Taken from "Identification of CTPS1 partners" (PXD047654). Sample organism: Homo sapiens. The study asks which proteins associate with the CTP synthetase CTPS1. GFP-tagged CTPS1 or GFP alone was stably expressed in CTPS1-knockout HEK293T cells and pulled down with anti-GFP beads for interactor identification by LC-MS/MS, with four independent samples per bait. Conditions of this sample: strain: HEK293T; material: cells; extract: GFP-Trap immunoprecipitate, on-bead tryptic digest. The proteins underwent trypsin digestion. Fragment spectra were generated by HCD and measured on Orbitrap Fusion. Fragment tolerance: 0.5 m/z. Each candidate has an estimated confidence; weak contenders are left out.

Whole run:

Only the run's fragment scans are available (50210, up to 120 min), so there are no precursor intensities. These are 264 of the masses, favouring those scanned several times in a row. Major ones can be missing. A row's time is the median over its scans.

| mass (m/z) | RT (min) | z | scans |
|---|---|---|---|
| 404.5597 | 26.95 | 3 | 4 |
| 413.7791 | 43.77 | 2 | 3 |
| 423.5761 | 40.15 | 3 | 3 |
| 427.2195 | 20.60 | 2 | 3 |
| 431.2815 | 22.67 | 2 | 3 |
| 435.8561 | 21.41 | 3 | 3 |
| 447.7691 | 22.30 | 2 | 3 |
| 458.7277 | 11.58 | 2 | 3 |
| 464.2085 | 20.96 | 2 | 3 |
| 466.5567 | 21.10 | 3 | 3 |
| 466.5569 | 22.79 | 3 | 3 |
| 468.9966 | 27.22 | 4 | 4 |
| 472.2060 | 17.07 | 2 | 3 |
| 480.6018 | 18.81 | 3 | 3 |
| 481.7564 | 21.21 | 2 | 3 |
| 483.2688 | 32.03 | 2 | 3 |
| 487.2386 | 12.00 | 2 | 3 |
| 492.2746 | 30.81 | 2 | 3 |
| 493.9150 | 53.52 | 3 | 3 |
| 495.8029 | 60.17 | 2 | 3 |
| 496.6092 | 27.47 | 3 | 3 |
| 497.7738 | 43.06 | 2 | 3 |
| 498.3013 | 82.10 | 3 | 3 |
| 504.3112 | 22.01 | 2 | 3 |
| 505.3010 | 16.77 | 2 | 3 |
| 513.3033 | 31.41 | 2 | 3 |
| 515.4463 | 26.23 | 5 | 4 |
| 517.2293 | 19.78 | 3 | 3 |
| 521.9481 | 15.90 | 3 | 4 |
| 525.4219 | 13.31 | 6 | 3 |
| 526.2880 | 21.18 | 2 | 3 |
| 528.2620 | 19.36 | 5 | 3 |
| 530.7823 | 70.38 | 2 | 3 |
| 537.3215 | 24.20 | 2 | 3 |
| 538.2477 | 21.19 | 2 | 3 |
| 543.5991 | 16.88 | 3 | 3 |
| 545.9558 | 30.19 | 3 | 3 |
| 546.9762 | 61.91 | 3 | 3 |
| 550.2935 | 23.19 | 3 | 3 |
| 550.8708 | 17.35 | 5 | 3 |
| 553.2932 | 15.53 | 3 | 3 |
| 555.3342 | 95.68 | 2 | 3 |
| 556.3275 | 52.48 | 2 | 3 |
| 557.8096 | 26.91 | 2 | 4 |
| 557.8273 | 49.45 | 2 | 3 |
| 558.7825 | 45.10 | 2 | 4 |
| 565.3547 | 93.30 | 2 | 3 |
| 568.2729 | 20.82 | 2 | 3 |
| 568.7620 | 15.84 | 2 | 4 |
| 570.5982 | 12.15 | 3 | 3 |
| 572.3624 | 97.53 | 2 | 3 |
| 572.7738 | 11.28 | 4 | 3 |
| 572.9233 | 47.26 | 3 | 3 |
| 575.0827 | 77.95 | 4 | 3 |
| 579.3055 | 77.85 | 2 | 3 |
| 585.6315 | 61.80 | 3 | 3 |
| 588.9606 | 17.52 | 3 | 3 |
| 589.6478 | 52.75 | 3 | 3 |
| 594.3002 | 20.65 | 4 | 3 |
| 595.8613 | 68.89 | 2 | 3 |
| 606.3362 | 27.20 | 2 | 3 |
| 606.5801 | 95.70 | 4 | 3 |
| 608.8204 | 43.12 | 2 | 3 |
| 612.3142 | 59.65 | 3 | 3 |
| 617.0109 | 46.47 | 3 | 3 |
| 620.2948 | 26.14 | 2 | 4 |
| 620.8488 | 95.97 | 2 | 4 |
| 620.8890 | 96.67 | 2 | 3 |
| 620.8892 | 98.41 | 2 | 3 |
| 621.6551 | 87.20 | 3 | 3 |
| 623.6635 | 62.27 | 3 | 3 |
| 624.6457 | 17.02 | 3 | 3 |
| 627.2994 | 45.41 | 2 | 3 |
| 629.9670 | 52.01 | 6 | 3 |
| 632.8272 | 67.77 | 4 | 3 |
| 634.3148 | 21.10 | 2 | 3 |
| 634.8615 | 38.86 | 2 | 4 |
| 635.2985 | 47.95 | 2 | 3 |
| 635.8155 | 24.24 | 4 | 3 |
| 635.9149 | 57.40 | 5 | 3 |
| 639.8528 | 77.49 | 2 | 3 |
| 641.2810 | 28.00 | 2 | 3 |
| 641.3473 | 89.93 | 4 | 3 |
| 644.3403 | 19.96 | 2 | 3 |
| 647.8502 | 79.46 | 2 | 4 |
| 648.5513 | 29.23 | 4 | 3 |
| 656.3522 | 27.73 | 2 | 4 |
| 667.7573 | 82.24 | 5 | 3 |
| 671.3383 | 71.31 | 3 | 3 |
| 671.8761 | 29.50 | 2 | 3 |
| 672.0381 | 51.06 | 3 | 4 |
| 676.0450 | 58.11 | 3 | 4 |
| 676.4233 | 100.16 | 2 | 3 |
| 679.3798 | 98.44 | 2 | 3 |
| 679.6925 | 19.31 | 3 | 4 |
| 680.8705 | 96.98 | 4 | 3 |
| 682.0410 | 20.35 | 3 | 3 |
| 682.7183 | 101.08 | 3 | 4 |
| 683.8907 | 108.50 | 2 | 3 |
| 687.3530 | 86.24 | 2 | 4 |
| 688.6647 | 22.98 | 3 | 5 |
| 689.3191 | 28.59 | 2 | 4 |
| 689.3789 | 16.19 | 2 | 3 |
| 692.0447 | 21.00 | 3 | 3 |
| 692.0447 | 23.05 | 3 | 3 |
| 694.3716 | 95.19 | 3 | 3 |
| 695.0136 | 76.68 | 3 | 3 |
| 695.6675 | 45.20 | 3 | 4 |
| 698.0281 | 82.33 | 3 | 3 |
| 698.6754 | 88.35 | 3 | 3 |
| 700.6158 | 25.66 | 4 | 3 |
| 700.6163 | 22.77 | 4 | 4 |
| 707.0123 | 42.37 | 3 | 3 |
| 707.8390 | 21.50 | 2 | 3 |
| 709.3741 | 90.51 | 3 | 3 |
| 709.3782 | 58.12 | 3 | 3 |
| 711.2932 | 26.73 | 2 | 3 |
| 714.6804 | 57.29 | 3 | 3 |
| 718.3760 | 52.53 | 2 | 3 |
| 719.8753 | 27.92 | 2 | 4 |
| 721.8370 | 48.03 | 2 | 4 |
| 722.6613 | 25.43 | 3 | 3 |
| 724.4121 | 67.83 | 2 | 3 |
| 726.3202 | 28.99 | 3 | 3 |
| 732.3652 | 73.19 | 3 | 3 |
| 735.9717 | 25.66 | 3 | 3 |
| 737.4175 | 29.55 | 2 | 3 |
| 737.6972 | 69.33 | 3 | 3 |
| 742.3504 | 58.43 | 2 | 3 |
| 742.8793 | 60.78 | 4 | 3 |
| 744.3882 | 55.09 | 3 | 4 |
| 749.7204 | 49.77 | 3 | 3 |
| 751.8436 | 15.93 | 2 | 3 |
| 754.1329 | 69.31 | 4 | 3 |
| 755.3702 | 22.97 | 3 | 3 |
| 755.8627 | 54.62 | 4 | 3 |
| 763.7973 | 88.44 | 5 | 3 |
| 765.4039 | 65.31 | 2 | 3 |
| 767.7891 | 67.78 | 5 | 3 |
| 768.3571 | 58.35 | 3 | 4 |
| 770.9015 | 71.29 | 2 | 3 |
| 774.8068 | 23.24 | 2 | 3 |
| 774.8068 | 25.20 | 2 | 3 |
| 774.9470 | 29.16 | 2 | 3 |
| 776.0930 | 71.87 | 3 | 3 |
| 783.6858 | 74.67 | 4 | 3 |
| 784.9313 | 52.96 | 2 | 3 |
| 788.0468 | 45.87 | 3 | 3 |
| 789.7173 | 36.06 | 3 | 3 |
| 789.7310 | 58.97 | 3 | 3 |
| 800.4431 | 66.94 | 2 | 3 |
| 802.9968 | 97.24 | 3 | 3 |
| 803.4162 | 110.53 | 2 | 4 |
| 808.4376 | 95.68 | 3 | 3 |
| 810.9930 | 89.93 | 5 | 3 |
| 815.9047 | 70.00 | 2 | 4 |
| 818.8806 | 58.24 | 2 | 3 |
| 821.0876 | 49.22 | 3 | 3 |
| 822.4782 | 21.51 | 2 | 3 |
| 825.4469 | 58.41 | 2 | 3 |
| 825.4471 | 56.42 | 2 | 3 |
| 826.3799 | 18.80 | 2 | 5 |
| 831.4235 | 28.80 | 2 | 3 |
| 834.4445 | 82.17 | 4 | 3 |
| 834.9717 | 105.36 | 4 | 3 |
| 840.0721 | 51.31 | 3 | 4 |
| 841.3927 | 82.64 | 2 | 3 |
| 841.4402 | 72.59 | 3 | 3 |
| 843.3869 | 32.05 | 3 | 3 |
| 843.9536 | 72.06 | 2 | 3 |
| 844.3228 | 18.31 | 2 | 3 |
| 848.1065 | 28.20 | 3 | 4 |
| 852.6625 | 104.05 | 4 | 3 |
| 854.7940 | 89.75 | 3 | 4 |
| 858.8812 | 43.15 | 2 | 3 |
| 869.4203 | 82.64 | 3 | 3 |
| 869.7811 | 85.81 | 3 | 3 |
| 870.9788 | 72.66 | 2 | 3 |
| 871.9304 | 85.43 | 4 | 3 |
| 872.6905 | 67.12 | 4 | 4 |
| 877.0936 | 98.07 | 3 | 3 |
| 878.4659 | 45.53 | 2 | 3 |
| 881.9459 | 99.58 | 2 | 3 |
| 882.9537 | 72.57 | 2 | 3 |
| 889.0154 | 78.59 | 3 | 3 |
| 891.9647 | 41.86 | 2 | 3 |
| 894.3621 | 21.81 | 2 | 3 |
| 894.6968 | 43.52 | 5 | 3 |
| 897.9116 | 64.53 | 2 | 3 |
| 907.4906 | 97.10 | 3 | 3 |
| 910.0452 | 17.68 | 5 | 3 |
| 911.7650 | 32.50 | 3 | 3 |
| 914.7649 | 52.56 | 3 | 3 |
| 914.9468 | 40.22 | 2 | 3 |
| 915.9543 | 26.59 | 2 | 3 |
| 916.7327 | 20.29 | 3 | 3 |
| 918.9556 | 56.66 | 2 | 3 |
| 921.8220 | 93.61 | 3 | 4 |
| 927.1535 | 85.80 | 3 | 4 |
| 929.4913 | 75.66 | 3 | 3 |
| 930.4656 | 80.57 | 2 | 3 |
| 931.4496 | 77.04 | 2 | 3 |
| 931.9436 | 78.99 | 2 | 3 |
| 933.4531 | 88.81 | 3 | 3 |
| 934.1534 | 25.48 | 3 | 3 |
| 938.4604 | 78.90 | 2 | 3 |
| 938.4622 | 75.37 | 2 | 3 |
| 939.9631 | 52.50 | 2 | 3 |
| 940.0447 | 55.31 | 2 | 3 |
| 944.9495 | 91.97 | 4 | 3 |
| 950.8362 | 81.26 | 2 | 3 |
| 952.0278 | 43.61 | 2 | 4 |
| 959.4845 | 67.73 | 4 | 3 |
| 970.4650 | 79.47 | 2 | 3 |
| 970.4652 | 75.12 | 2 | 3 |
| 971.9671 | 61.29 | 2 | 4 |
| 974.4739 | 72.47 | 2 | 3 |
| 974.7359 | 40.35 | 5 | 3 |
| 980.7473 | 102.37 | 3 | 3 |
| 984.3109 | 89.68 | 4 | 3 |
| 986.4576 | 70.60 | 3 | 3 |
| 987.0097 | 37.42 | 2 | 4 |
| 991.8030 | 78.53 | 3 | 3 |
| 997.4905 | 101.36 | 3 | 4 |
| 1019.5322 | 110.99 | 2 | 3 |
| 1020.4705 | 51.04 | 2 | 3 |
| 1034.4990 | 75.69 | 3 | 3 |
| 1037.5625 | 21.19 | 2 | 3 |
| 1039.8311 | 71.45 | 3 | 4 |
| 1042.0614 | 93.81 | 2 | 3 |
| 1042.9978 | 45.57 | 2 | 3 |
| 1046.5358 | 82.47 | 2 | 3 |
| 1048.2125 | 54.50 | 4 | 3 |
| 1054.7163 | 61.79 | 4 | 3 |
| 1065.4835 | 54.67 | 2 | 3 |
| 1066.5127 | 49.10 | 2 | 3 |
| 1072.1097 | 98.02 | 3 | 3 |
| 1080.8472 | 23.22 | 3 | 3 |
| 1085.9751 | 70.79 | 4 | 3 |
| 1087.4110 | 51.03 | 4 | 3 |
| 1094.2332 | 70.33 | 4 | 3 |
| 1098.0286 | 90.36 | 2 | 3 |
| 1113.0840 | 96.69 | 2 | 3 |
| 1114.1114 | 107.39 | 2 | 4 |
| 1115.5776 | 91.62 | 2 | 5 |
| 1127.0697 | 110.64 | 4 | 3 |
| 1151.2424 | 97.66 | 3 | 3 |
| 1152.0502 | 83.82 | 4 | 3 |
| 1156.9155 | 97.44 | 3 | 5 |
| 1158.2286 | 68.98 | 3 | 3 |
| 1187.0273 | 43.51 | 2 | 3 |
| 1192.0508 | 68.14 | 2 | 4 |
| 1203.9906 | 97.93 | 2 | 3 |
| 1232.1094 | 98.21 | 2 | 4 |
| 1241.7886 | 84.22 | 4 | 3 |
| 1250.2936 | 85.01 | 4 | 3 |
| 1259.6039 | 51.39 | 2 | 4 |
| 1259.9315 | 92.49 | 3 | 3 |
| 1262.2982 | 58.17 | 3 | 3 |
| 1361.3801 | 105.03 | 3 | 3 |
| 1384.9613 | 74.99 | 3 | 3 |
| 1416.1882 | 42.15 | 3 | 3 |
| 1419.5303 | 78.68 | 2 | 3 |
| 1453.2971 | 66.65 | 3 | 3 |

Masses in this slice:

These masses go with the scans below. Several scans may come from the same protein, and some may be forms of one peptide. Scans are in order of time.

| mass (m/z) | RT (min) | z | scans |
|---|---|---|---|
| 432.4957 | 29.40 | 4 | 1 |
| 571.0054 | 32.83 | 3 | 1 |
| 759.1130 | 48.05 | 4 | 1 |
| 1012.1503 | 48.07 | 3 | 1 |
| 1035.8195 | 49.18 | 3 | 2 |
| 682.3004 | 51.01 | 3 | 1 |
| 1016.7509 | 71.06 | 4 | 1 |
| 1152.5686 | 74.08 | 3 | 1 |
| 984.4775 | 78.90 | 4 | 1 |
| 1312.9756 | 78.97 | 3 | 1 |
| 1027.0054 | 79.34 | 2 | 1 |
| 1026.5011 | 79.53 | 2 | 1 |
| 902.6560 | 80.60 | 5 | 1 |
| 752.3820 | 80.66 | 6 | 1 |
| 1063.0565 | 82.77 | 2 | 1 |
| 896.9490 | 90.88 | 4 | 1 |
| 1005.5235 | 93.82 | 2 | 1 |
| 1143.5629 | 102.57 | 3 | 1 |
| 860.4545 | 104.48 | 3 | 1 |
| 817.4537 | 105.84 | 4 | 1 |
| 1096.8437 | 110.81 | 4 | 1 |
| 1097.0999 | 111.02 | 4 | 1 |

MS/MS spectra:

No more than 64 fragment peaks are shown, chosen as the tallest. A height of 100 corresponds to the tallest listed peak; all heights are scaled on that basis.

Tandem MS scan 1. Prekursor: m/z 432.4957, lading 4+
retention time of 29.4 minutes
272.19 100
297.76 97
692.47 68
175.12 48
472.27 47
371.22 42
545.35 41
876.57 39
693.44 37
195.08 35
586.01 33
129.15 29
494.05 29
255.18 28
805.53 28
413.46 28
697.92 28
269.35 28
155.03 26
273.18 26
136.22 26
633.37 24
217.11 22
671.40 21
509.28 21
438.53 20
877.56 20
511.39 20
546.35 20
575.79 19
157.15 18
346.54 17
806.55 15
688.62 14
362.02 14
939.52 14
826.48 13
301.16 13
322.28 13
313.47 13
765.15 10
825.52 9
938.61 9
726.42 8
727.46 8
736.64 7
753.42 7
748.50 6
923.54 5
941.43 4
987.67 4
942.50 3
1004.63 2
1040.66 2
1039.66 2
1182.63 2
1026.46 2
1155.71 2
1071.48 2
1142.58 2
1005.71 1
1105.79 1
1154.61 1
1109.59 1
Annotation:
y4: 545.35
y5 +F: 692.47
y6 +L: 805.53
y7 +A: 876.57
y8 +Q: 1004.63
b2 +GH: 195.08
b5 +KDA: 509.28
b5 2+: 255.18
b11: 1182.63
b13 2+ +LR: 726.42
y1-H2O: 129.15
y8-NH3: 987.67
y8-H2O 2+: 494.05
y14-H2O 2+: 826.48
y4 M+1: 546.35
y5 M+1: 693.44
y6 M+1: 806.55
y7 M+1: 877.56
y8 M+1: 1005.71
Best match: GHKDAITQALFLREK (very high, 99%)
Source protein: WD repeat-containing protein 3 (WDR3, Q9UNX4)

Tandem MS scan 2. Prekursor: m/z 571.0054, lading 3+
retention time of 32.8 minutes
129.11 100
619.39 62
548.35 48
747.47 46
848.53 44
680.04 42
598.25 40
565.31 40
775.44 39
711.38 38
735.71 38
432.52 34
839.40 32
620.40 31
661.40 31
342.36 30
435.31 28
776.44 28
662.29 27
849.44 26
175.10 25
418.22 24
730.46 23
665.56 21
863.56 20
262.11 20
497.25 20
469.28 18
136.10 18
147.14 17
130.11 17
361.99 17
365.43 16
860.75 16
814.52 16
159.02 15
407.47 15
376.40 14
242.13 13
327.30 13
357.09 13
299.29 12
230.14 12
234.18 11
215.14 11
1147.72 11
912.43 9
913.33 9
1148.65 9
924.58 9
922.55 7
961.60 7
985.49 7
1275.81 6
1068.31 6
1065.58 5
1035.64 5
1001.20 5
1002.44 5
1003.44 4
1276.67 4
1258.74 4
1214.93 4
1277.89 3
Annotation:
y1 +R: 175.10
y3 +FL: 435.31
y4 +L: 548.35
y5 +A: 619.39
y6 +Q: 747.47
y7 +T: 848.53
y8 +I: 961.60
y10 +DA: 1147.72
y11 +K: 1275.81
y13 2+ +GH: 735.71
b2 +LK: 242.13
b3 +G: 299.29
b8: 863.56
b8 2+: 432.52
y6-NH3: 730.46
b6-H2O: 661.40
y3-NH3 or b4-H2O: 418.22
precursor-H2O 3+: 565.31
y5 M+1: 620.40
y7 M+1: 849.44
y10 M+1: 1148.65
Best match: LKGHKDAITQALFLR (very high, 99%)
Source protein: WD repeat-containing protein 3 (WDR3, Q9UNX4)

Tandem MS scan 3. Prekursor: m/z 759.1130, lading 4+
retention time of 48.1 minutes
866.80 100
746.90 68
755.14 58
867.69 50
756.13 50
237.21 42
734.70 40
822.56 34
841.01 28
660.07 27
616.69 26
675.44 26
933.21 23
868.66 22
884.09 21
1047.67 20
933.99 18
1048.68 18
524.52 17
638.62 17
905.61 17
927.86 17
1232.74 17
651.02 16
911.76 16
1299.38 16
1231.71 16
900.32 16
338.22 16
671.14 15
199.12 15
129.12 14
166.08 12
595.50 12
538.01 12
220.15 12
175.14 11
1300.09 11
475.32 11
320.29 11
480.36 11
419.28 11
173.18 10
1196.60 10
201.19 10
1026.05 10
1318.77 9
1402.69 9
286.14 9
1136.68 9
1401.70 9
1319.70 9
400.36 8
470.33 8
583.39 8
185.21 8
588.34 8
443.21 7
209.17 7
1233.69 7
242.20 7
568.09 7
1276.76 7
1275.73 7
Annotation:
y1 +R: 175.14
y5: 475.32
y6 +I: 588.34
y7 +S: 675.44
y8 +F: 822.56
y9 2+ +H: 480.36
y11 2+ +DD: 595.50
y13 +PD: 1401.70
y20 3+: 734.70
y21 2+ +A: 1136.68
y24 2+ +PLD: 1299.38
y24 3+: 866.80
b2 +VH: 237.21
b3 +T: 338.22
b12: 1275.73
b12 2+: 638.62
y4-H2O: 400.36
b3-H2O: 320.29
b4-H2O: 419.28
a2: 209.17
y13 M+1: 1402.69
Best match: VHTVPLDARDGNEVEPDDDHFSIGVGSR (very high, 99%)
Source protein: RISC-loading complex subunit TARBP2 (TARBP2, Q15633)

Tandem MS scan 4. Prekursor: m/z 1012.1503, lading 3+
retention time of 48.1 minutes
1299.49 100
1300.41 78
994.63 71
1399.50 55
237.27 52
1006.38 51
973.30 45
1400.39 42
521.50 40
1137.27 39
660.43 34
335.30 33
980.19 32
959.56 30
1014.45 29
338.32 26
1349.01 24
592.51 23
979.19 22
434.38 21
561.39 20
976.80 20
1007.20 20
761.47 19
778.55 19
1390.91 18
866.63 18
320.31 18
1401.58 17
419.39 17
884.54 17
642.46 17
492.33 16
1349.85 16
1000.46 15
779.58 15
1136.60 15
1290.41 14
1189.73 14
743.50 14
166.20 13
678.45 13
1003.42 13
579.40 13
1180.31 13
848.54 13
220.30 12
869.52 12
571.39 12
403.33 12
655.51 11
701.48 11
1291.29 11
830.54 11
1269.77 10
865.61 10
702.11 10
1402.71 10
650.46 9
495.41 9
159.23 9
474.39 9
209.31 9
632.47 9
Annotation:
y9: 959.56
y11 +DD: 1189.73
y13 2+ +PD: 701.48
y21 2+: 1136.60
y24 2+ +PLD: 1299.49
y24 3+: 866.63
y25 2+ +V: 1349.01
y26 2+ +T: 1399.50
y27 3+ +H: 979.19
b2 +VH: 237.27
b3 +T: 338.32
b9 2+: 495.41
b16 2+: 865.61
b21 2+: 1180.31
y24-H2O 2+: 1290.41
b3-H2O: 320.31
b4-H2O: 419.39
b14-H2O 2+: 743.50
a2: 209.31
Best match: VHTVPLDARDGNEVEPDDDHFSIGVGSR as its M+1 isotope (high, 90%)
Source protein: RISC-loading complex subunit TARBP2 (TARBP2, Q15633)

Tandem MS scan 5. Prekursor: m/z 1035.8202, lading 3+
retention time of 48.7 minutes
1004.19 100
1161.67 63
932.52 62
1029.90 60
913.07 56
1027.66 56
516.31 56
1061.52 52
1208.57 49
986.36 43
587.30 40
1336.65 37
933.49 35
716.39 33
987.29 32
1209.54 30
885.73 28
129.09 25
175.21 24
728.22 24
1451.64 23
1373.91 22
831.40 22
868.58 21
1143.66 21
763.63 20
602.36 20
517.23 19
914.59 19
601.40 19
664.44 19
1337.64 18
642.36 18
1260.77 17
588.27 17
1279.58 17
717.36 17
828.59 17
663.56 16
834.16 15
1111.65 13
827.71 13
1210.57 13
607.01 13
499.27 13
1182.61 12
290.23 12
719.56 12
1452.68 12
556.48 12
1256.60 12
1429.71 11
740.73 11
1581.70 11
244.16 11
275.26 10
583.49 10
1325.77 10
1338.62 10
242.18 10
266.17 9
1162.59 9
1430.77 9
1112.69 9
Annotation:
y1 +R: 175.21
y2 +D: 290.23
y4 +PE: 516.31
y5 +A: 587.30
y6 +E: 716.39
y7 +D: 831.40
y8 +T: 932.52
y9 +E: 1061.52
y10 +F: 1208.57
y11 +A: 1279.58
y12 +G: 1336.65
y13 +D: 1451.64
b2 +KI: 242.18
b6: 601.40
b9 +PGI: 868.58
b11 +QD: 1111.65
b11 2+: 556.48
b12 2+ +T: 607.01
b13 +L: 1325.77
b13 2+: 663.56
b14 2+ +E: 728.22
b15 2+ +A: 763.63
b17 2+ +ED: 885.73
b6-H2O: 583.49
y4-NH3 or b10 2+: 499.27
precursor-H2O 3+: 1029.90
y4 M+1: 517.23
y5 M+1: 588.27
y6 M+1: 717.36
y8 M+1: 933.49
b11 M+1: 1112.69
y10 M+1: 1209.54
y12 M+1: 1337.64
y13 M+1: 1452.68
Best match: KIKGSSPGIQDTLEAEDGAFETDEAPEDR (very high, 99%)
Source protein: WD repeat-containing protein 3 (WDR3, Q9UNX4)

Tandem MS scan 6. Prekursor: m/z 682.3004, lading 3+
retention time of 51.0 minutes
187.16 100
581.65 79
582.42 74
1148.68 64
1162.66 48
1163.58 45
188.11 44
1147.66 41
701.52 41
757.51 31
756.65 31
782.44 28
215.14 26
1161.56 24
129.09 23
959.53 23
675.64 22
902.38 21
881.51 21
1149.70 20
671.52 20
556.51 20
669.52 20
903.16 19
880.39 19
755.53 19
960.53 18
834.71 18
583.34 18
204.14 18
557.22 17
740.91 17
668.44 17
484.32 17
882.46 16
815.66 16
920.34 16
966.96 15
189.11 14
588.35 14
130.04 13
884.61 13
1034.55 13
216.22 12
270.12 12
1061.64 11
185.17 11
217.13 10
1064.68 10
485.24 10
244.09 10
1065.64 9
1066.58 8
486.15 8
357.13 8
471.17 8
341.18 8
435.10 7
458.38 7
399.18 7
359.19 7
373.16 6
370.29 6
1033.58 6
Annotation:
y6: 588.35
y9 +HFS: 959.53
y10 3+ +D: 359.19
y13 2+ +PDD: 701.52
y15 2+ +VE: 815.66
y16 2+ +E: 880.39
y2-H2O: 244.09
y5-NH3: 458.38
y9-H2O 2+: 471.17
b3-NH3: 270.12
b4-NH3: 399.18
Best match: DGNEVEPDDDHFSIGVGSR (high, 90%)
Source protein: RISC-loading complex subunit TARBP2 (TARBP2, Q15633)

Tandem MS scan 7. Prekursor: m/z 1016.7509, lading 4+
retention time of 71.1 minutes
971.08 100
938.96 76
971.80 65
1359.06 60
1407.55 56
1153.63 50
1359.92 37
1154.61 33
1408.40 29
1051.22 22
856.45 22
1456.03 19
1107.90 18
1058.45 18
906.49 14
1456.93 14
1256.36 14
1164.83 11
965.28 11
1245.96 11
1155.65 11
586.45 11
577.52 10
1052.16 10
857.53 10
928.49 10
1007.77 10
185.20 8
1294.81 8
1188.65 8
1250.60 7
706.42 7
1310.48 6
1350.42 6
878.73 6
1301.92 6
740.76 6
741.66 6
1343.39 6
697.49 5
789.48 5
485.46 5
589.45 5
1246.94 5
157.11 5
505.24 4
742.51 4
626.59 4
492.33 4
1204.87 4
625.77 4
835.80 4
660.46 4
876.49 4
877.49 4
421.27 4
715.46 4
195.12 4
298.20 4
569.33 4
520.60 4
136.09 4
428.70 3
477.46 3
Annotation:
y5: 586.45
y6 +E: 715.46
y8 +QQ: 971.80
y18 2+: 1107.90
y19 2+ +L: 1164.83
y20 2+ +Y: 1245.96
y22 2+ +PE: 1359.06
y22 3+: 906.49
y23 2+ +P: 1407.55
y23 3+: 938.96
y24 2+ +P: 1456.03
y32 3+: 1256.36
b2 +LA: 185.20
b3 +L: 298.20
b6 +PGH: 589.45
b7 +A: 660.46
b8 +E: 789.48
b9 +S: 876.49
b10 2+ +Y: 520.60
b11 +N: 1153.63
b11 2+: 577.52
b12 +P: 1250.60
y5-NH3: 569.33
y6-H2O: 697.49
y22-H2O 2+: 1350.42
a2: 157.11
Imm-Y: 136.09
Best match: LALPGHAESYNPPPEYLLSEEER[Deamidated]LAWEQQEPGERK (very low, 35%); else LALPGHAESYNPPPEYLLSEEERLAWEQQEPGERK as its M+1 isotope (very low, 30%); else LALPGHAESYNPPPEYLLSEEERLAWEQQ[Deamidated]EPGERK (very low, 5%); else LALPGHAESYNPPPEYLLSEEERLAWEQ[Deamidated]QEPGERK (very low, 5%)
Source protein: Ribosome biogenesis protein BOP1 (BOP1, Q14137), if the peptide is right

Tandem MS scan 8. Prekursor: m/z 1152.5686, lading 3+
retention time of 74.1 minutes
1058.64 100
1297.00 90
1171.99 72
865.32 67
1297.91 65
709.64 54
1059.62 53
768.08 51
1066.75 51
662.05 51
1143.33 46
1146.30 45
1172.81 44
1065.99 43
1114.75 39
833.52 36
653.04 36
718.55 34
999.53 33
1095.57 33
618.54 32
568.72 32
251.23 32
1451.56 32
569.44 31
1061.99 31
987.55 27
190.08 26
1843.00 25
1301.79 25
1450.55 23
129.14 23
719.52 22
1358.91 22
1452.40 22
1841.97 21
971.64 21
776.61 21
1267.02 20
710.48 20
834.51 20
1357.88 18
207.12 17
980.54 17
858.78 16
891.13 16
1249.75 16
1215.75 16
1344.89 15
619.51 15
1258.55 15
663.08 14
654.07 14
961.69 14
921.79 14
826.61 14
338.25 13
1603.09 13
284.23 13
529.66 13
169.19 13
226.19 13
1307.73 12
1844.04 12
Annotation:
y8: 971.64
y10 +DE: 1215.75
y18 2+: 1058.64
y20 2+ +PE: 1171.99
y25 2+: 1451.56
b2 +LH: 251.23
b3 +S: 338.25
b14 2+: 776.61
b18 2+: 999.53
y1-H2O: 129.14
b9-NH3: 980.54
precursor-H2O 3+: 1146.30
Best match: LHSSKGEEEDPEVNVEMSLQDEIQRVTNIK as its M+2 isotope (high, 85%)
Source protein: WD repeat-containing protein 3 (WDR3, Q9UNX4)

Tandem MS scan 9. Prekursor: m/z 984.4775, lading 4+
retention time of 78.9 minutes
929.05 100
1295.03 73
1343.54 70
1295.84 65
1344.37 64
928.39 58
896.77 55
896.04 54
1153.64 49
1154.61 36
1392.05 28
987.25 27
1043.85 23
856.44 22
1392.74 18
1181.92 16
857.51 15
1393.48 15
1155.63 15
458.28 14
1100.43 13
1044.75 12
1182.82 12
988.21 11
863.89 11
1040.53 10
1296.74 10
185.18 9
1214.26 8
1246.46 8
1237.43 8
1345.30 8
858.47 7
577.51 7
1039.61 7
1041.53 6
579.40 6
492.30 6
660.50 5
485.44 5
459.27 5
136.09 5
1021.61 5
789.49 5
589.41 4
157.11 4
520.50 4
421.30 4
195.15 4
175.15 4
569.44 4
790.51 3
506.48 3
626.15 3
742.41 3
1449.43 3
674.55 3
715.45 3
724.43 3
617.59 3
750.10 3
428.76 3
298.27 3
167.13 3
Annotation:
y1 +R: 175.15
y4 +PGE: 458.28
y6 +QE: 715.45
y12 2+: 750.10
y16 2+: 987.25
y18 2+ +LL: 1100.43
y19 2+ +Y: 1181.92
y20 2+ +E: 1246.46
y21 2+ +P: 1295.03
y22 2+ +P: 1343.54
y22 3+: 896.04
y23 2+ +P: 1392.05
y23 3+: 928.39
b2 +LA: 185.18
b3 +L: 298.27
b6 +PGH: 589.41
b7 +A: 660.50
b8 +E: 789.49
b10 +SY: 1039.61
b10 2+: 520.50
b11 +N: 1153.64
b11 2+: 577.51
b13 2+ +PP: 674.55
b2-H2O: 167.13
b10-H2O: 1021.61
y17 2+ or y26-H2O 3+: 1043.85
y20-H2O 2+ or y20-NH3 2+: 1237.43
Imm-Y: 136.09
y4 M+1: 459.27
Best match: LALPGHAESYNPPPEYLLSEEERLAWEQQEPGER (very high, 99%)
Source protein: Ribosome biogenesis protein BOP1 (BOP1, Q14137)

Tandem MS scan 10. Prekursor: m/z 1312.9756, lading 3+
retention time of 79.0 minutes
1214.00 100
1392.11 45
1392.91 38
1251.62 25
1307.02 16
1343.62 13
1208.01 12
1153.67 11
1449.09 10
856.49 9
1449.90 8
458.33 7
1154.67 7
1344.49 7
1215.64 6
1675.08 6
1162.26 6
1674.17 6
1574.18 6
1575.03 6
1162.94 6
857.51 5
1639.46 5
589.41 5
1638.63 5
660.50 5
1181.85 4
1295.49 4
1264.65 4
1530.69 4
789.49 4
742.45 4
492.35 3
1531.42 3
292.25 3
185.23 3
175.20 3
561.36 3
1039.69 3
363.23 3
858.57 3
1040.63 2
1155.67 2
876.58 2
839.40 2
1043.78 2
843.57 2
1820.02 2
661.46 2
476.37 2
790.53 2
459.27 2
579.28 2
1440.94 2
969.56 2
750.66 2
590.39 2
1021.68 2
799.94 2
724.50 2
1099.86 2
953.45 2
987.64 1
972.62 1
Annotation:
y1 +R: 175.20
y4 +PGE: 458.33
y7 +QQE: 843.57
y8 +E: 972.62
y17 2+: 1043.78
y19 2+ +YL: 1181.85
y22 2+ +PPE: 1343.62
y23 2+ +P: 1392.11
y24 2+ +N[Deamidated]: 1449.09
y25 2+ +Y: 1530.69
y26 2+ +S: 1574.18
y31 2+: 1820.02
y31 3+: 1214.00
b2 +LA: 185.23
b6: 589.41
b7 +A: 660.50
b8 +E: 789.49
b9 +S: 876.58
b10 +Y: 1039.69
y31-H2O 3+ or y31-NH3 3+: 1208.01
b12 or y32 3+: 1251.62
precursor-H2O 3+: 1307.02
y4 M+1: 459.27
b6 M+1: 590.39
b7 M+1: 661.46
b8 M+1: 790.53
Best match: LALPGHAESYN[Deamidated]PPPEYLLSEEERLAWEQQEPGER as its M+1 isotope (high, 90%)
Source protein: Ribosome biogenesis protein BOP1 (BOP1, Q14137)

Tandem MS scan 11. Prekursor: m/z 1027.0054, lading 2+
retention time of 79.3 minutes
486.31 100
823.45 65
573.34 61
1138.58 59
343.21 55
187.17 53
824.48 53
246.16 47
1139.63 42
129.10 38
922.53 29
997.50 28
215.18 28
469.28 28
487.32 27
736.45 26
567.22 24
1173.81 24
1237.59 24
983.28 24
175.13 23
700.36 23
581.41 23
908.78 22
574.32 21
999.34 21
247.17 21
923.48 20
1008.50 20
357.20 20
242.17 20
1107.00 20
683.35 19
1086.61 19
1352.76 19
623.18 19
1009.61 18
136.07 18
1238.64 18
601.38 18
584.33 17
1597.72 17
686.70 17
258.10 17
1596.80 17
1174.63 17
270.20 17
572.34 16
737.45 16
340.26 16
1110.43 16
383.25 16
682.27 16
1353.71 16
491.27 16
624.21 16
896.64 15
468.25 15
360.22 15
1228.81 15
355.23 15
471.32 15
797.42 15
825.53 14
Annotation:
y4: 486.31
y5 +S: 573.34
y6 +Y: 736.45
y7 +S: 823.45
y8 +V: 922.53
y10 +LC: 1138.58
y11 +V: 1237.59
y12 +D: 1352.76
y14 +DE: 1596.80
b2 +TL: 215.18
b3 +Q: 343.21
b6 +LDE: 700.36
y1-H2O: 129.10
y2-NH3: 258.10
y4-H2O: 468.25
y4-NH3: 469.28
y9-NH3: 1008.50
b6-NH3: 683.35
b7-H2O: 797.42
a2: 187.17
Imm-Y: 136.07
y4 M+1: 487.32
y5 M+1: 574.32
y6 M+1: 737.45
y8 M+1: 923.48
y10 M+1: 1139.63
y11 M+1: 1238.64
y12 M+1: 1353.71
y14 M+1: 1597.72
Best match: TLQLDEDVLCVSYSPNQK as its M+1 isotope (very high, 99%)
Source protein: WD repeat-containing protein 3 (WDR3, Q9UNX4)

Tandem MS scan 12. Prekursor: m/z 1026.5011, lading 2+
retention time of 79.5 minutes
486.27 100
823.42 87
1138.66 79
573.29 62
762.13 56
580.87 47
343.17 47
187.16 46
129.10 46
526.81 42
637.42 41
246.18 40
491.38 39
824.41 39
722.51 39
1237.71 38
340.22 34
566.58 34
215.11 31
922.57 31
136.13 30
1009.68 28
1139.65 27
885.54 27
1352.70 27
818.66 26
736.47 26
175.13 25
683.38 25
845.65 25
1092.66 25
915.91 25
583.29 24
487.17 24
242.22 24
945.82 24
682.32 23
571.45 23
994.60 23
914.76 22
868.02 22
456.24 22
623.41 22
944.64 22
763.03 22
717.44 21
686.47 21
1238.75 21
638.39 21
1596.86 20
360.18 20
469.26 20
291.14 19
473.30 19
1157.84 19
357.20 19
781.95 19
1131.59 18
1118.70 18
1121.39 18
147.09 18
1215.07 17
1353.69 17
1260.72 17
Annotation:
y1 +K: 147.09
y4 +PNQ: 486.27
y5 +S: 573.29
y6 +Y: 736.47
y7 +S: 823.42
y8 +V: 922.57
y10 +LC: 1138.66
y11 +V: 1237.71
y12 +D: 1352.70
y14 +DE: 1596.86
b2 +TL: 215.11
b3 +Q: 343.17
b4 +L: 456.24
b5 +D: 571.45
y1-H2O: 129.10
y4-NH3: 469.26
b6-H2O: 682.32
b6-NH3: 683.38
a2: 187.16
Imm-Y: 136.13
y4 M+1: 487.17
y7 M+1: 824.41
y10 M+1: 1139.65
y11 M+1: 1238.75
y12 M+1: 1353.69
Best match: TLQLDEDVLCVSYSPNQK (very high, 99%)
Source protein: WD repeat-containing protein 3 (WDR3, Q9UNX4)

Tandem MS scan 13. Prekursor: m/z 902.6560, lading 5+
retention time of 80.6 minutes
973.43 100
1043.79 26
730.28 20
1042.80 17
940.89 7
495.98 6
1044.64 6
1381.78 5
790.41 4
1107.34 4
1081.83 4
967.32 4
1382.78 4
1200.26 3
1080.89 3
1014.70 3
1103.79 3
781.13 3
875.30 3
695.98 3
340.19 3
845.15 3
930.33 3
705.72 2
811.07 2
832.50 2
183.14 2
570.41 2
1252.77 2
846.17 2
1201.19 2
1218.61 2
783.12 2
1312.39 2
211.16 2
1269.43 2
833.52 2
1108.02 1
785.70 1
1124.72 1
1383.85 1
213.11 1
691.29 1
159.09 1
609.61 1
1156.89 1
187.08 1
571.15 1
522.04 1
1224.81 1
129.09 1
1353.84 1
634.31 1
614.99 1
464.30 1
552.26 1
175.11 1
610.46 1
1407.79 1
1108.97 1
Annotation:
y9 2+: 495.98
y13 2+: 781.13
y14 2+ +Q: 845.15
y19 2+: 1107.34
y20 2+ +W: 1200.26
y22 3+ +SH: 875.30
y27 3+: 1043.79
b11 2+: 570.41
b12 +I: 1252.77
b13 +E: 1381.78
b10 or y18 2+: 1042.80
b13 M+1: 1382.78
Best match: VSTDLLREGAPIEPDPPVSHWKPEAVQYYEDGARIEAAFR (high, 90%)
Source protein: Serine/threonine-protein phosphatase PGAM5, mitochondrial (PGAM5, Q96HS1)

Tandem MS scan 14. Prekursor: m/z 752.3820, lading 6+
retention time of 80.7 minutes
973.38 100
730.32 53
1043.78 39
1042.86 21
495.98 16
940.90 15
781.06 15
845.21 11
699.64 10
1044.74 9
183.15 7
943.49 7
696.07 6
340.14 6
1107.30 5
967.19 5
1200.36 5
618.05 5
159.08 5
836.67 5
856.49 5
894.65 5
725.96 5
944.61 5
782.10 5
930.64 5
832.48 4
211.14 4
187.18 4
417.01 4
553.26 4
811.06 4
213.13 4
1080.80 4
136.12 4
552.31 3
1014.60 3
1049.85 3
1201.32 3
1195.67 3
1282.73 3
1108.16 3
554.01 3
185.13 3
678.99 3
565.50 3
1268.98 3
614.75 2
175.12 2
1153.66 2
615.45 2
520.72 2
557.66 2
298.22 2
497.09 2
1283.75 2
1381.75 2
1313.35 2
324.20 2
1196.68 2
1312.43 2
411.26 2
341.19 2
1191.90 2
Same neutral mass as scan 13, in a different charge state and at about the same time. The peaks in common include that scan's b13, y9 2+, y13 2+, y14 2+, y19 2+, y20 2+ and y27 3+.
Annotation:
y1 +R: 175.12
y9 2+: 495.98
y10 2+ +D: 553.26
y12 2+ +YE: 699.64
y13 2+ +Y: 781.06
y14 2+ +Q: 845.21
y19 2+: 1107.30
y20 2+ +W: 1200.36
y24 3+: 940.90
y27 3+ +PDP: 1043.78
b2 +VS: 187.18
b13: 1381.75
a10: 1014.60
y18 2+ or b10: 1042.86
Imm-Y: 136.12
Best match: VSTDLLREGAPIEPDPPVSHWKPEAVQYYEDGARIEAAFR (high, 90%)
Source protein: Serine/threonine-protein phosphatase PGAM5, mitochondrial (PGAM5, Q96HS1)

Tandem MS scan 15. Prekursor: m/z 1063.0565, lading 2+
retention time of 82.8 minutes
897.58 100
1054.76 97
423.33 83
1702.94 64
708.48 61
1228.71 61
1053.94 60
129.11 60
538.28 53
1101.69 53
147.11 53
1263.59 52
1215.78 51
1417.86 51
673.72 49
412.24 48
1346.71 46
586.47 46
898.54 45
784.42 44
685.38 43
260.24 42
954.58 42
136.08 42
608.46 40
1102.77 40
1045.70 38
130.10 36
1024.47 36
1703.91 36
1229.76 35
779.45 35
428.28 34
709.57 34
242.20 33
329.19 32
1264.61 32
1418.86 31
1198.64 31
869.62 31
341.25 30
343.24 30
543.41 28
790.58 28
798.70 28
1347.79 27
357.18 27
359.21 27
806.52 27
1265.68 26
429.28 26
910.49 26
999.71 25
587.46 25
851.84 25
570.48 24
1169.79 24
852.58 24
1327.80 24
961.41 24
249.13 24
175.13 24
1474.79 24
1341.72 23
Annotation:
y1 +K: 147.11
y2 +L: 260.24
y3 +Y: 423.33
y4 +D: 538.28
y6 +GL: 708.48
y7 +A: 779.45
y8 +M: 910.49
y9 +N: 1024.47
y10 2+ +F: 586.47
y11 +G: 1228.71
y12 +I: 1341.72
b5: 570.48
b6 +D: 685.38
b7 +V: 784.42
b8 +I: 897.58
b9 +G: 954.58
b10 +F: 1101.69
b11 +N: 1215.78
b11 2+: 608.46
b12 +M: 1346.71
b13 +A: 1417.86
b14 +G: 1474.79
b16 +LD: 1702.94
y1-H2O: 129.11
y2-H2O: 242.20
a8: 869.62
precursor-H2O 2+: 1053.94
Imm-Y: 136.08
y6 M+1: 709.57
b8 M+1: 898.54
b10 M+1: 1102.77
y11 M+1: 1229.76
b12 M+1: 1347.79
b13 M+1: 1418.86
b16 M+1: 1703.91
Best match: VSQVRDVIGFNMAGLDYLK (very high, 99%)
Source protein: WD repeat-containing protein 3 (WDR3, Q9UNX4)

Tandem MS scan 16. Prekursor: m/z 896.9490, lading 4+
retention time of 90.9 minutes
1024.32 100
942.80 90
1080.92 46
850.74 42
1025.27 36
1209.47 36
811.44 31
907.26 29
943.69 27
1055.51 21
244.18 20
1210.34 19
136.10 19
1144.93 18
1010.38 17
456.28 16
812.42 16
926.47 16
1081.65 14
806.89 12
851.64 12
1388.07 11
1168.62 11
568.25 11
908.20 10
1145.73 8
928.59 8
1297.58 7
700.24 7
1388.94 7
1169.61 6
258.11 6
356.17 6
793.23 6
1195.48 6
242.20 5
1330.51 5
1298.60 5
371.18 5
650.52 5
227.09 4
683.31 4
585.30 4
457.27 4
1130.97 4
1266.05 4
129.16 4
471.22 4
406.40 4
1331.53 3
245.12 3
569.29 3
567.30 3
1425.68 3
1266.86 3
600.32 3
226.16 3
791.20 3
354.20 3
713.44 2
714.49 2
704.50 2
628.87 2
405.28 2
Annotation:
y2 +PK: 244.18
y4 +PD: 456.28
y5 +E: 585.30
y7 +PE: 811.44
y7 2+: 406.40
y8 +D: 926.47
y9 +E: 1055.51
y10 +I: 1168.62
y11 +E: 1297.58
y12 +Q: 1425.68
y12 2+: 713.44
b12 2+: 650.52
b15 2+ +VWD: 850.74
b16 2+ +I: 907.26
b17 2+ +A: 942.80
b18 2+ +Y: 1024.32
b19 2+ +L: 1080.92
b20 2+ +Q: 1144.93
b21 2+ +E: 1209.47
b21 3+: 806.89
b23 2+ +IE: 1330.51
b24 2+ +D: 1388.07
y2-H2O: 226.16
y2-NH3: 227.09
y5-H2O: 567.30
y5-NH3: 568.25
a2: 242.20
Imm-Y: 136.10
y4 M+1: 457.27
y5-NH3 M+1: 569.29
y7 M+1: 812.42
y10 M+1: 1169.61
y11 M+1: 1298.60
Best match: RLITGASDSELRVWDIAYLQEIEDPEEPDPK (very high, 98%)
Source protein: WD repeat-containing protein 3 (WDR3, Q9UNX4)

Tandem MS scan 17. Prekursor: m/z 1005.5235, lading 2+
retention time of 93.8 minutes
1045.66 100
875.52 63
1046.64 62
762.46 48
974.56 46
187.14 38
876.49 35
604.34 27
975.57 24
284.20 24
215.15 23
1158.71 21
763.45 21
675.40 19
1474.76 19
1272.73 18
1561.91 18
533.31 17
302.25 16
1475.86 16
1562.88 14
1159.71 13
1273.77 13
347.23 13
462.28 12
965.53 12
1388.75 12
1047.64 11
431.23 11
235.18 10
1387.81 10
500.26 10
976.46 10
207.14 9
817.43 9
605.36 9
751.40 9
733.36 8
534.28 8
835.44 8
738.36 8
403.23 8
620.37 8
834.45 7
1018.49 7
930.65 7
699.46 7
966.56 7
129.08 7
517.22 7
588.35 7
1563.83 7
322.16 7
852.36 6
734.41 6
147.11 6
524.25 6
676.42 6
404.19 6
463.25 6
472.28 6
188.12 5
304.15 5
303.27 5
Annotation:
y1 +K: 147.11
y3 +SI: 347.23
y4 +D: 462.28
y5 +A: 533.31
y6 +A: 604.34
y7 +A: 675.40
y8 +S: 762.46
y9 +L: 875.52
y10 +V: 974.56
y11 +A: 1045.66
y12 +I: 1158.71
y13 +N: 1272.73
y14 +D: 1387.81
y15 +S: 1474.76
y16 +S: 1561.91
b2 +TL: 215.15
b3 +S: 302.25
b7: 738.36
b8 +N: 852.36
b9 +I: 965.53
y1-H2O: 129.08
b3-H2O: 284.20
b4-H2O: 431.23
b8-H2O: 834.45
b8-NH3: 835.44
b10-H2O: 1018.49
b14-H2O: 1388.75
a2: 187.14
y5 M+1: 534.28
y7 M+1: 676.42
y8 M+1: 763.45
y9 M+1: 876.49
b9 M+1: 966.56
y10 M+1: 975.57
y11 M+1: 1046.64
y12 M+1: 1159.71
y13 M+1: 1273.77
y15 M+1: 1475.86
y16 M+1: 1562.88
Best match: TLSFSSDNIAVLSAAADSIK (very high, 99%)
Source protein: WD repeat-containing protein 3 (WDR3, Q9UNX4)

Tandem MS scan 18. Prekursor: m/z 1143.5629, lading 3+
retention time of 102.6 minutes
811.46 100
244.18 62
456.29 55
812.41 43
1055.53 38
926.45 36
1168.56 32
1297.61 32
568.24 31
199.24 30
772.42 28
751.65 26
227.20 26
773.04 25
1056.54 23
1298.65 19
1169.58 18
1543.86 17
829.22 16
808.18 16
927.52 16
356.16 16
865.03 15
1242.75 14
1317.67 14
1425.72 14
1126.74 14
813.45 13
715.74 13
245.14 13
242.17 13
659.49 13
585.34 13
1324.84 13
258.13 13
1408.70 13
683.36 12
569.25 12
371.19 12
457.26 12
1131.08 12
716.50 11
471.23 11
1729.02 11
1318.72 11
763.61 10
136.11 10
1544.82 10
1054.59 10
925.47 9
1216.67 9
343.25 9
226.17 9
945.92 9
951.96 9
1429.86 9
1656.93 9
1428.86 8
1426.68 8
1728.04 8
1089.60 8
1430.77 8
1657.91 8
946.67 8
Compared with scan 16, this peptide measures about 156.10 Da lighter. The peaks in common include scan 16's y2, y5, y7, y8, y9, y10, y11 and y12. Shifted by that mass, divided by the ion's charge: scan 16's b15 2+ to 772.42 (b14 2+ here), b16 2+ to 829.22 (b15 2+ here), b18 2+ to 945.92 (b17 2+ here), b21 2+ to 1131.08 (b20 2+ here).
Annotation:
y2 +PK: 244.18
y5 +EPD: 585.34
y7 +PE: 811.46
y8 +D: 926.45
y9 +E: 1055.53
y10 +I: 1168.56
y11 +E: 1297.61
y12 +Q: 1425.72
b2 +LI: 227.20
b12: 1242.75
b13 +W: 1428.86
b14 +D: 1543.86
b14 2+: 772.42
b15 +I: 1656.93
b15 2+: 829.22
b16 +A: 1728.04
b17 2+ +Y: 945.92
b20 2+ +LQE: 1131.08
y2-H2O: 226.17
y12-NH3: 1408.70
a2: 199.24
y4 or b5: 456.29
Imm-Y: 136.11
y7 M+1: 812.41
y8 M+1: 927.52
y9 M+1: 1056.54
y10 M+1: 1169.58
y11 M+1: 1298.65
y12 M+1: 1426.68
b13 M+1: 1429.86
b14 M+1: 1544.82
b15 M+1: 1657.91
b16 M+1: 1729.02
Best match: LITGASDSELRVWDIAYLQEIEDPEEPDPK (very high, 99%)
Source protein: WD repeat-containing protein 3 (WDR3, Q9UNX4)

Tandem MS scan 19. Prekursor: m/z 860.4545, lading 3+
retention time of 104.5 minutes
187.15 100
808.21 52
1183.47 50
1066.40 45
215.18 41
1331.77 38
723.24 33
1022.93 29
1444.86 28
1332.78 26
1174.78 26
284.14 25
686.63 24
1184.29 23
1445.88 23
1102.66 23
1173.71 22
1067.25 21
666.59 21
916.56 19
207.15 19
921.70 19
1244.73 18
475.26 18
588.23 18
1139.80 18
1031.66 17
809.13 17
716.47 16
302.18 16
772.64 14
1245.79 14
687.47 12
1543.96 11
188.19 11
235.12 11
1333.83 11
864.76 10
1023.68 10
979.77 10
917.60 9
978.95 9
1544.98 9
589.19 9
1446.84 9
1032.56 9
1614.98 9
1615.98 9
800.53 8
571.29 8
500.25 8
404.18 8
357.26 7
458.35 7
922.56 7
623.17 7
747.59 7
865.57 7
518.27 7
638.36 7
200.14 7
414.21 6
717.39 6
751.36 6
Compared with scan 17, this peptide measures about 569.31 Da heavier. Shared peaks include that scan's b2 and b3. Shifted by that mass: that scan's y1 to 716.47 (y5 here), y3 to 916.56 (y7 here), y4 to 1031.66 (y8 here), y5 to 1102.66 (y9 here), y6 to 1173.71 (y10 here).
Annotation:
y3 +WNR: 475.26
y4 +I: 588.23
y5 +K: 716.47
y7 +SI: 916.56
y8 +D: 1031.66
y9 +A: 1102.66
y10 +A: 1173.71
y11 +A: 1244.73
y12 +S: 1331.77
y12 2+: 666.59
y13 +L: 1444.86
y13 2+: 723.24
y14 +V: 1543.96
y14 2+: 772.64
y15 +A: 1614.98
y15 2+: 808.21
y16 2+ +I: 864.76
y17 2+ +N: 921.70
y18 2+ +D: 978.95
y19 2+ +S: 1022.93
y20 2+ +S: 1066.40
y21 2+ +F: 1139.80
y22 2+ +S: 1183.47
b2 +TL: 215.18
b3 +S: 302.18
y3-NH3: 458.35
b3-H2O: 284.14
b5-H2O: 518.27
a2: 187.15
y4 M+1: 589.19
y5 M+1: 717.39
y7 M+1: 917.60
y8 M+1: 1032.56
y11 M+1: 1245.79
y12 M+1: 1332.78
y13 M+1: 1445.88
y14 M+1: 1544.98
y15 M+1: 1615.98
Best match: TLSFSSDNIAVLSAAADSIKIWNR (very high, 99%)
Source protein: WD repeat-containing protein 3 (WDR3, Q9UNX4)

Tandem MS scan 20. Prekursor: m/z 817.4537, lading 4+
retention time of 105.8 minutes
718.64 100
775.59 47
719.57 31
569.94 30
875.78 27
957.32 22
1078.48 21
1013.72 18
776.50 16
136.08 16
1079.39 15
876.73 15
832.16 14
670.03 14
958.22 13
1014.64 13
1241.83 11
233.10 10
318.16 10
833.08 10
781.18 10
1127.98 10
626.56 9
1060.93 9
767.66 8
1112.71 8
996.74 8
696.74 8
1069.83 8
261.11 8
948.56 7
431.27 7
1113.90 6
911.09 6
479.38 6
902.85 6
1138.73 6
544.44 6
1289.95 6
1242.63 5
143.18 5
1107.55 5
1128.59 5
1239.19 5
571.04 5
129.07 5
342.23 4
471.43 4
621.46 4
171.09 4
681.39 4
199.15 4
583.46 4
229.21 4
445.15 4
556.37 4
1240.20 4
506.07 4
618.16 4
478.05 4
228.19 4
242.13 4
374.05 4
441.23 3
Annotation:
y10: 1138.73
y10 2+: 569.94
y11 2+ +L: 626.56
y12 2+ +S: 670.03
y13 2+ +P: 718.64
y14 2+ +N: 775.59
y15 2+ +L: 832.16
y16 2+ +S: 875.78
y17 2+ +Y: 957.32
y19 2+ +EL: 1078.48
y20 2+ +V: 1127.98
b2 +AV: 171.09
b3 +F: 318.16
b4 +L: 431.27
b5 +L: 544.44
b10: 1112.71
b11 +E: 1241.83
b9-NH3: 996.74
a2: 143.18
b9 or y18 2+: 1013.72
Imm-Y: 136.08
Best match: AVFLLQNNLVELYSLNPSLPTPQPVRTSR (very high, 99%)
Source protein: WD repeat-containing protein 3 (WDR3, Q9UNX4)

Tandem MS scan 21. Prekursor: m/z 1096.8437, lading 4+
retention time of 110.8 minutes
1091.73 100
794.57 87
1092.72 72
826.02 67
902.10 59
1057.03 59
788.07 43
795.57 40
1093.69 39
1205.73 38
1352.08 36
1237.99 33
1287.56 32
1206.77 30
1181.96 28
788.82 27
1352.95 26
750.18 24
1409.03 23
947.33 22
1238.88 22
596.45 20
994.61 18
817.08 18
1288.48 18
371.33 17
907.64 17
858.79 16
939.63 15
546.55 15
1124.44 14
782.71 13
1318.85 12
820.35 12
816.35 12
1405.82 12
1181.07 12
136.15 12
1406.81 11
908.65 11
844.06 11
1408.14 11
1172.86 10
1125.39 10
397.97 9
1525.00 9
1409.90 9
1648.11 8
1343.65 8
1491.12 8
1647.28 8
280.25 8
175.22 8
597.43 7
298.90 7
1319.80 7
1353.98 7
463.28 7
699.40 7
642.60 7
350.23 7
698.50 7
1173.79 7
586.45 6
Annotation:
y1 +R: 175.22
y3 +PV: 371.33
y5 +PQ: 596.45
y5 2+: 298.90
y7 +PT: 794.57
y7 2+: 397.97
y8 +L: 907.64
y9 +S: 994.61
y10 +P: 1091.73
y11 +N: 1205.73
y12 +L: 1318.85
y13 +S: 1405.82
b3 +SFD: 350.23
b4 +L: 463.28
b20 2+: 1124.44
b20 3+: 750.18
b21 3+ +N: 788.07
b22 2+ +L: 1237.99
b23 2+ +V: 1287.56
b23 3+: 858.79
b24 2+ +E: 1352.08
b25 3+ +L: 939.63
b10 2+ or y10 2+: 546.55
b21 2+ or y21-H2O 2+: 1181.07
Imm-Y: 136.15
y5 M+1: 597.43
y7 M+1: 795.57
y8 M+1: 908.65
y10 M+1: 1092.72
y11 M+1: 1206.77
y12 M+1: 1319.80
y13 M+1: 1406.81
Best match: SFDLIHSPHGELKAVFLLQNNLVELYSLNPSLPTPQPVR as its M+1 isotope (moderate, 80%); else SFDLIHSPHGELKAVFLLQN[Deamidated]NLVELYSLNPSLPTPQPVR (very low, 10%)
A deamidated peptide is hard to tell from a heavier isotope of the unmodified one.
Source protein: WD repeat-containing protein 3 (WDR3, Q9UNX4)

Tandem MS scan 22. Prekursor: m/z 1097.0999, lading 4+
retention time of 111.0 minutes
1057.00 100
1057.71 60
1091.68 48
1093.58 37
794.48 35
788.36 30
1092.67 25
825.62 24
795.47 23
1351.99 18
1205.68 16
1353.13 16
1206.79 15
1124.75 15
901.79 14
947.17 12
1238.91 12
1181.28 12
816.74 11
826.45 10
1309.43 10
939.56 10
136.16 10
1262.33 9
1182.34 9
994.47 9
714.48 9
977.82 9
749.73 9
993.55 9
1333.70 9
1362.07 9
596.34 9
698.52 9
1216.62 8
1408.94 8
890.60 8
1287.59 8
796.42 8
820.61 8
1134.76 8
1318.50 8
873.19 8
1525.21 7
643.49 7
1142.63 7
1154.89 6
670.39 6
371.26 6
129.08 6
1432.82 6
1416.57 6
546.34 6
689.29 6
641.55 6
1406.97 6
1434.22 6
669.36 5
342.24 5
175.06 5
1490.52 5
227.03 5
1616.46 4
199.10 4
Annotation:
y1 +R: 175.06
y3 +PV: 371.26
y5 +PQ: 596.34
y7 +PT: 794.48
y9 +SL: 994.47
y10 +P: 1091.68
y11 +N: 1205.68
y38 3+: 1432.82
b12: 1333.70
b15 2+ +KAV: 816.74
b22 3+: 825.62
b23 2+ +V: 1287.59
b24 2+ +E: 1351.99
b24 3+: 901.79
b25 3+ +L: 939.56
b21 2+ or y21-H2O 2+: 1181.28
Imm-Y: 136.16
y7 M+1: 795.47
y10 M+1: 1092.67
y11 M+1: 1206.79
Best match: SFDLIHSPHGELKAVFLLQNNLVELYSLNPSLPTPQPVR as its M+2 isotope (moderate, 70%); else SFDLIHSPHGELKAVFLLQN[Deamidated]NLVELYSLNPSLPTPQPVR as its M+1 isotope (very low, 15%)
A deamidated peptide is hard to tell from a heavier isotope of the unmodified one.
Source protein: WD repeat-containing protein 3 (WDR3, Q9UNX4)

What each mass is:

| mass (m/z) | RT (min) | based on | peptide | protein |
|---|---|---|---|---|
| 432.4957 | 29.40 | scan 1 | GHKDAITQALFLREK | WDR3 |
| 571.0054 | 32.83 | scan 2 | LKGHKDAITQALFLR | WDR3 |
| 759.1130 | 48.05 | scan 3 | VHTVPLDARDGNEVEPDDDHFSIGVGSR | TARBP2 |
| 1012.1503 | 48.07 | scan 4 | VHTVPLDARDGNEVEPDDDHFSIGVGSR as its M+1 isotope | TARBP2 |
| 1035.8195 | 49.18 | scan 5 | KIKGSSPGIQDTLEAEDGAFETDEAPEDR | WDR3 |
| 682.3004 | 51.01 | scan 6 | DGNEVEPDDDHFSIGVGSR | TARBP2 |
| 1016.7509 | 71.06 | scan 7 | LALPGHAESYNPPPEYLLSEEER[Deamidated]LAWEQQEPGERK (only a guess) | BOP1, if the peptide is right |
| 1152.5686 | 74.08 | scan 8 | LHSSKGEEEDPEVNVEMSLQDEIQRVTNIK as its M+2 isotope | WDR3 |
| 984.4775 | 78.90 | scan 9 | LALPGHAESYNPPPEYLLSEEERLAWEQQEPGER | BOP1 |
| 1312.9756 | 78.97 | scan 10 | LALPGHAESYN[Deamidated]PPPEYLLSEEERLAWEQQEPGER as its M+1 isotope | BOP1 |
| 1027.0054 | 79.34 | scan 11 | TLQLDEDVLCVSYSPNQK as its M+1 isotope | WDR3 |
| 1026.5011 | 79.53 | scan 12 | TLQLDEDVLCVSYSPNQK | WDR3 |
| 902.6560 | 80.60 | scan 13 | VSTDLLREGAPIEPDPPVSHWKPEAVQYYEDGARIEAAFR | PGAM5 |
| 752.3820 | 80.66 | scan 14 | VSTDLLREGAPIEPDPPVSHWKPEAVQYYEDGARIEAAFR | PGAM5 |
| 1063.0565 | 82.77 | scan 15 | VSQVRDVIGFNMAGLDYLK | WDR3 |
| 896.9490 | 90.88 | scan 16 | RLITGASDSELRVWDIAYLQEIEDPEEPDPK | WDR3 |
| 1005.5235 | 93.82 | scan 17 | TLSFSSDNIAVLSAAADSIK | WDR3 |
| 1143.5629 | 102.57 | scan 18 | LITGASDSELRVWDIAYLQEIEDPEEPDPK | WDR3 |
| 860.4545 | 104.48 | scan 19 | TLSFSSDNIAVLSAAADSIKIWNR | WDR3 |
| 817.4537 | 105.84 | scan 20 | AVFLLQNNLVELYSLNPSLPTPQPVRTSR | WDR3 |
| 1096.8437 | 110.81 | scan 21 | SFDLIHSPHGELKAVFLLQNNLVELYSLNPSLPTPQPVR as its M+1 isotope (uncertain) | WDR3 |
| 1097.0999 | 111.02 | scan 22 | SFDLIHSPHGELKAVFLLQNNLVELYSLNPSLPTPQPVR as its M+2 isotope (uncertain) | WDR3 |

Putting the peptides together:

- Scans 1, 2, 5, 8, 11, 12, 15, 16, 17, 18, 19, 20, 21 and 22: 12 peptides of WD repeat-containing protein 3 (WDR3, Q9UNX4). These scans cover residues 145-161, 205-264, 331-360, 367-408, 420-443, 545-562 and 888-906 of its 943 residues.
- Scans 3, 4 and 6: 2 peptides of RISC-loading complex subunit TARBP2 (TARBP2, Q15633). These scans cover residues 225-252 of its 366 residues.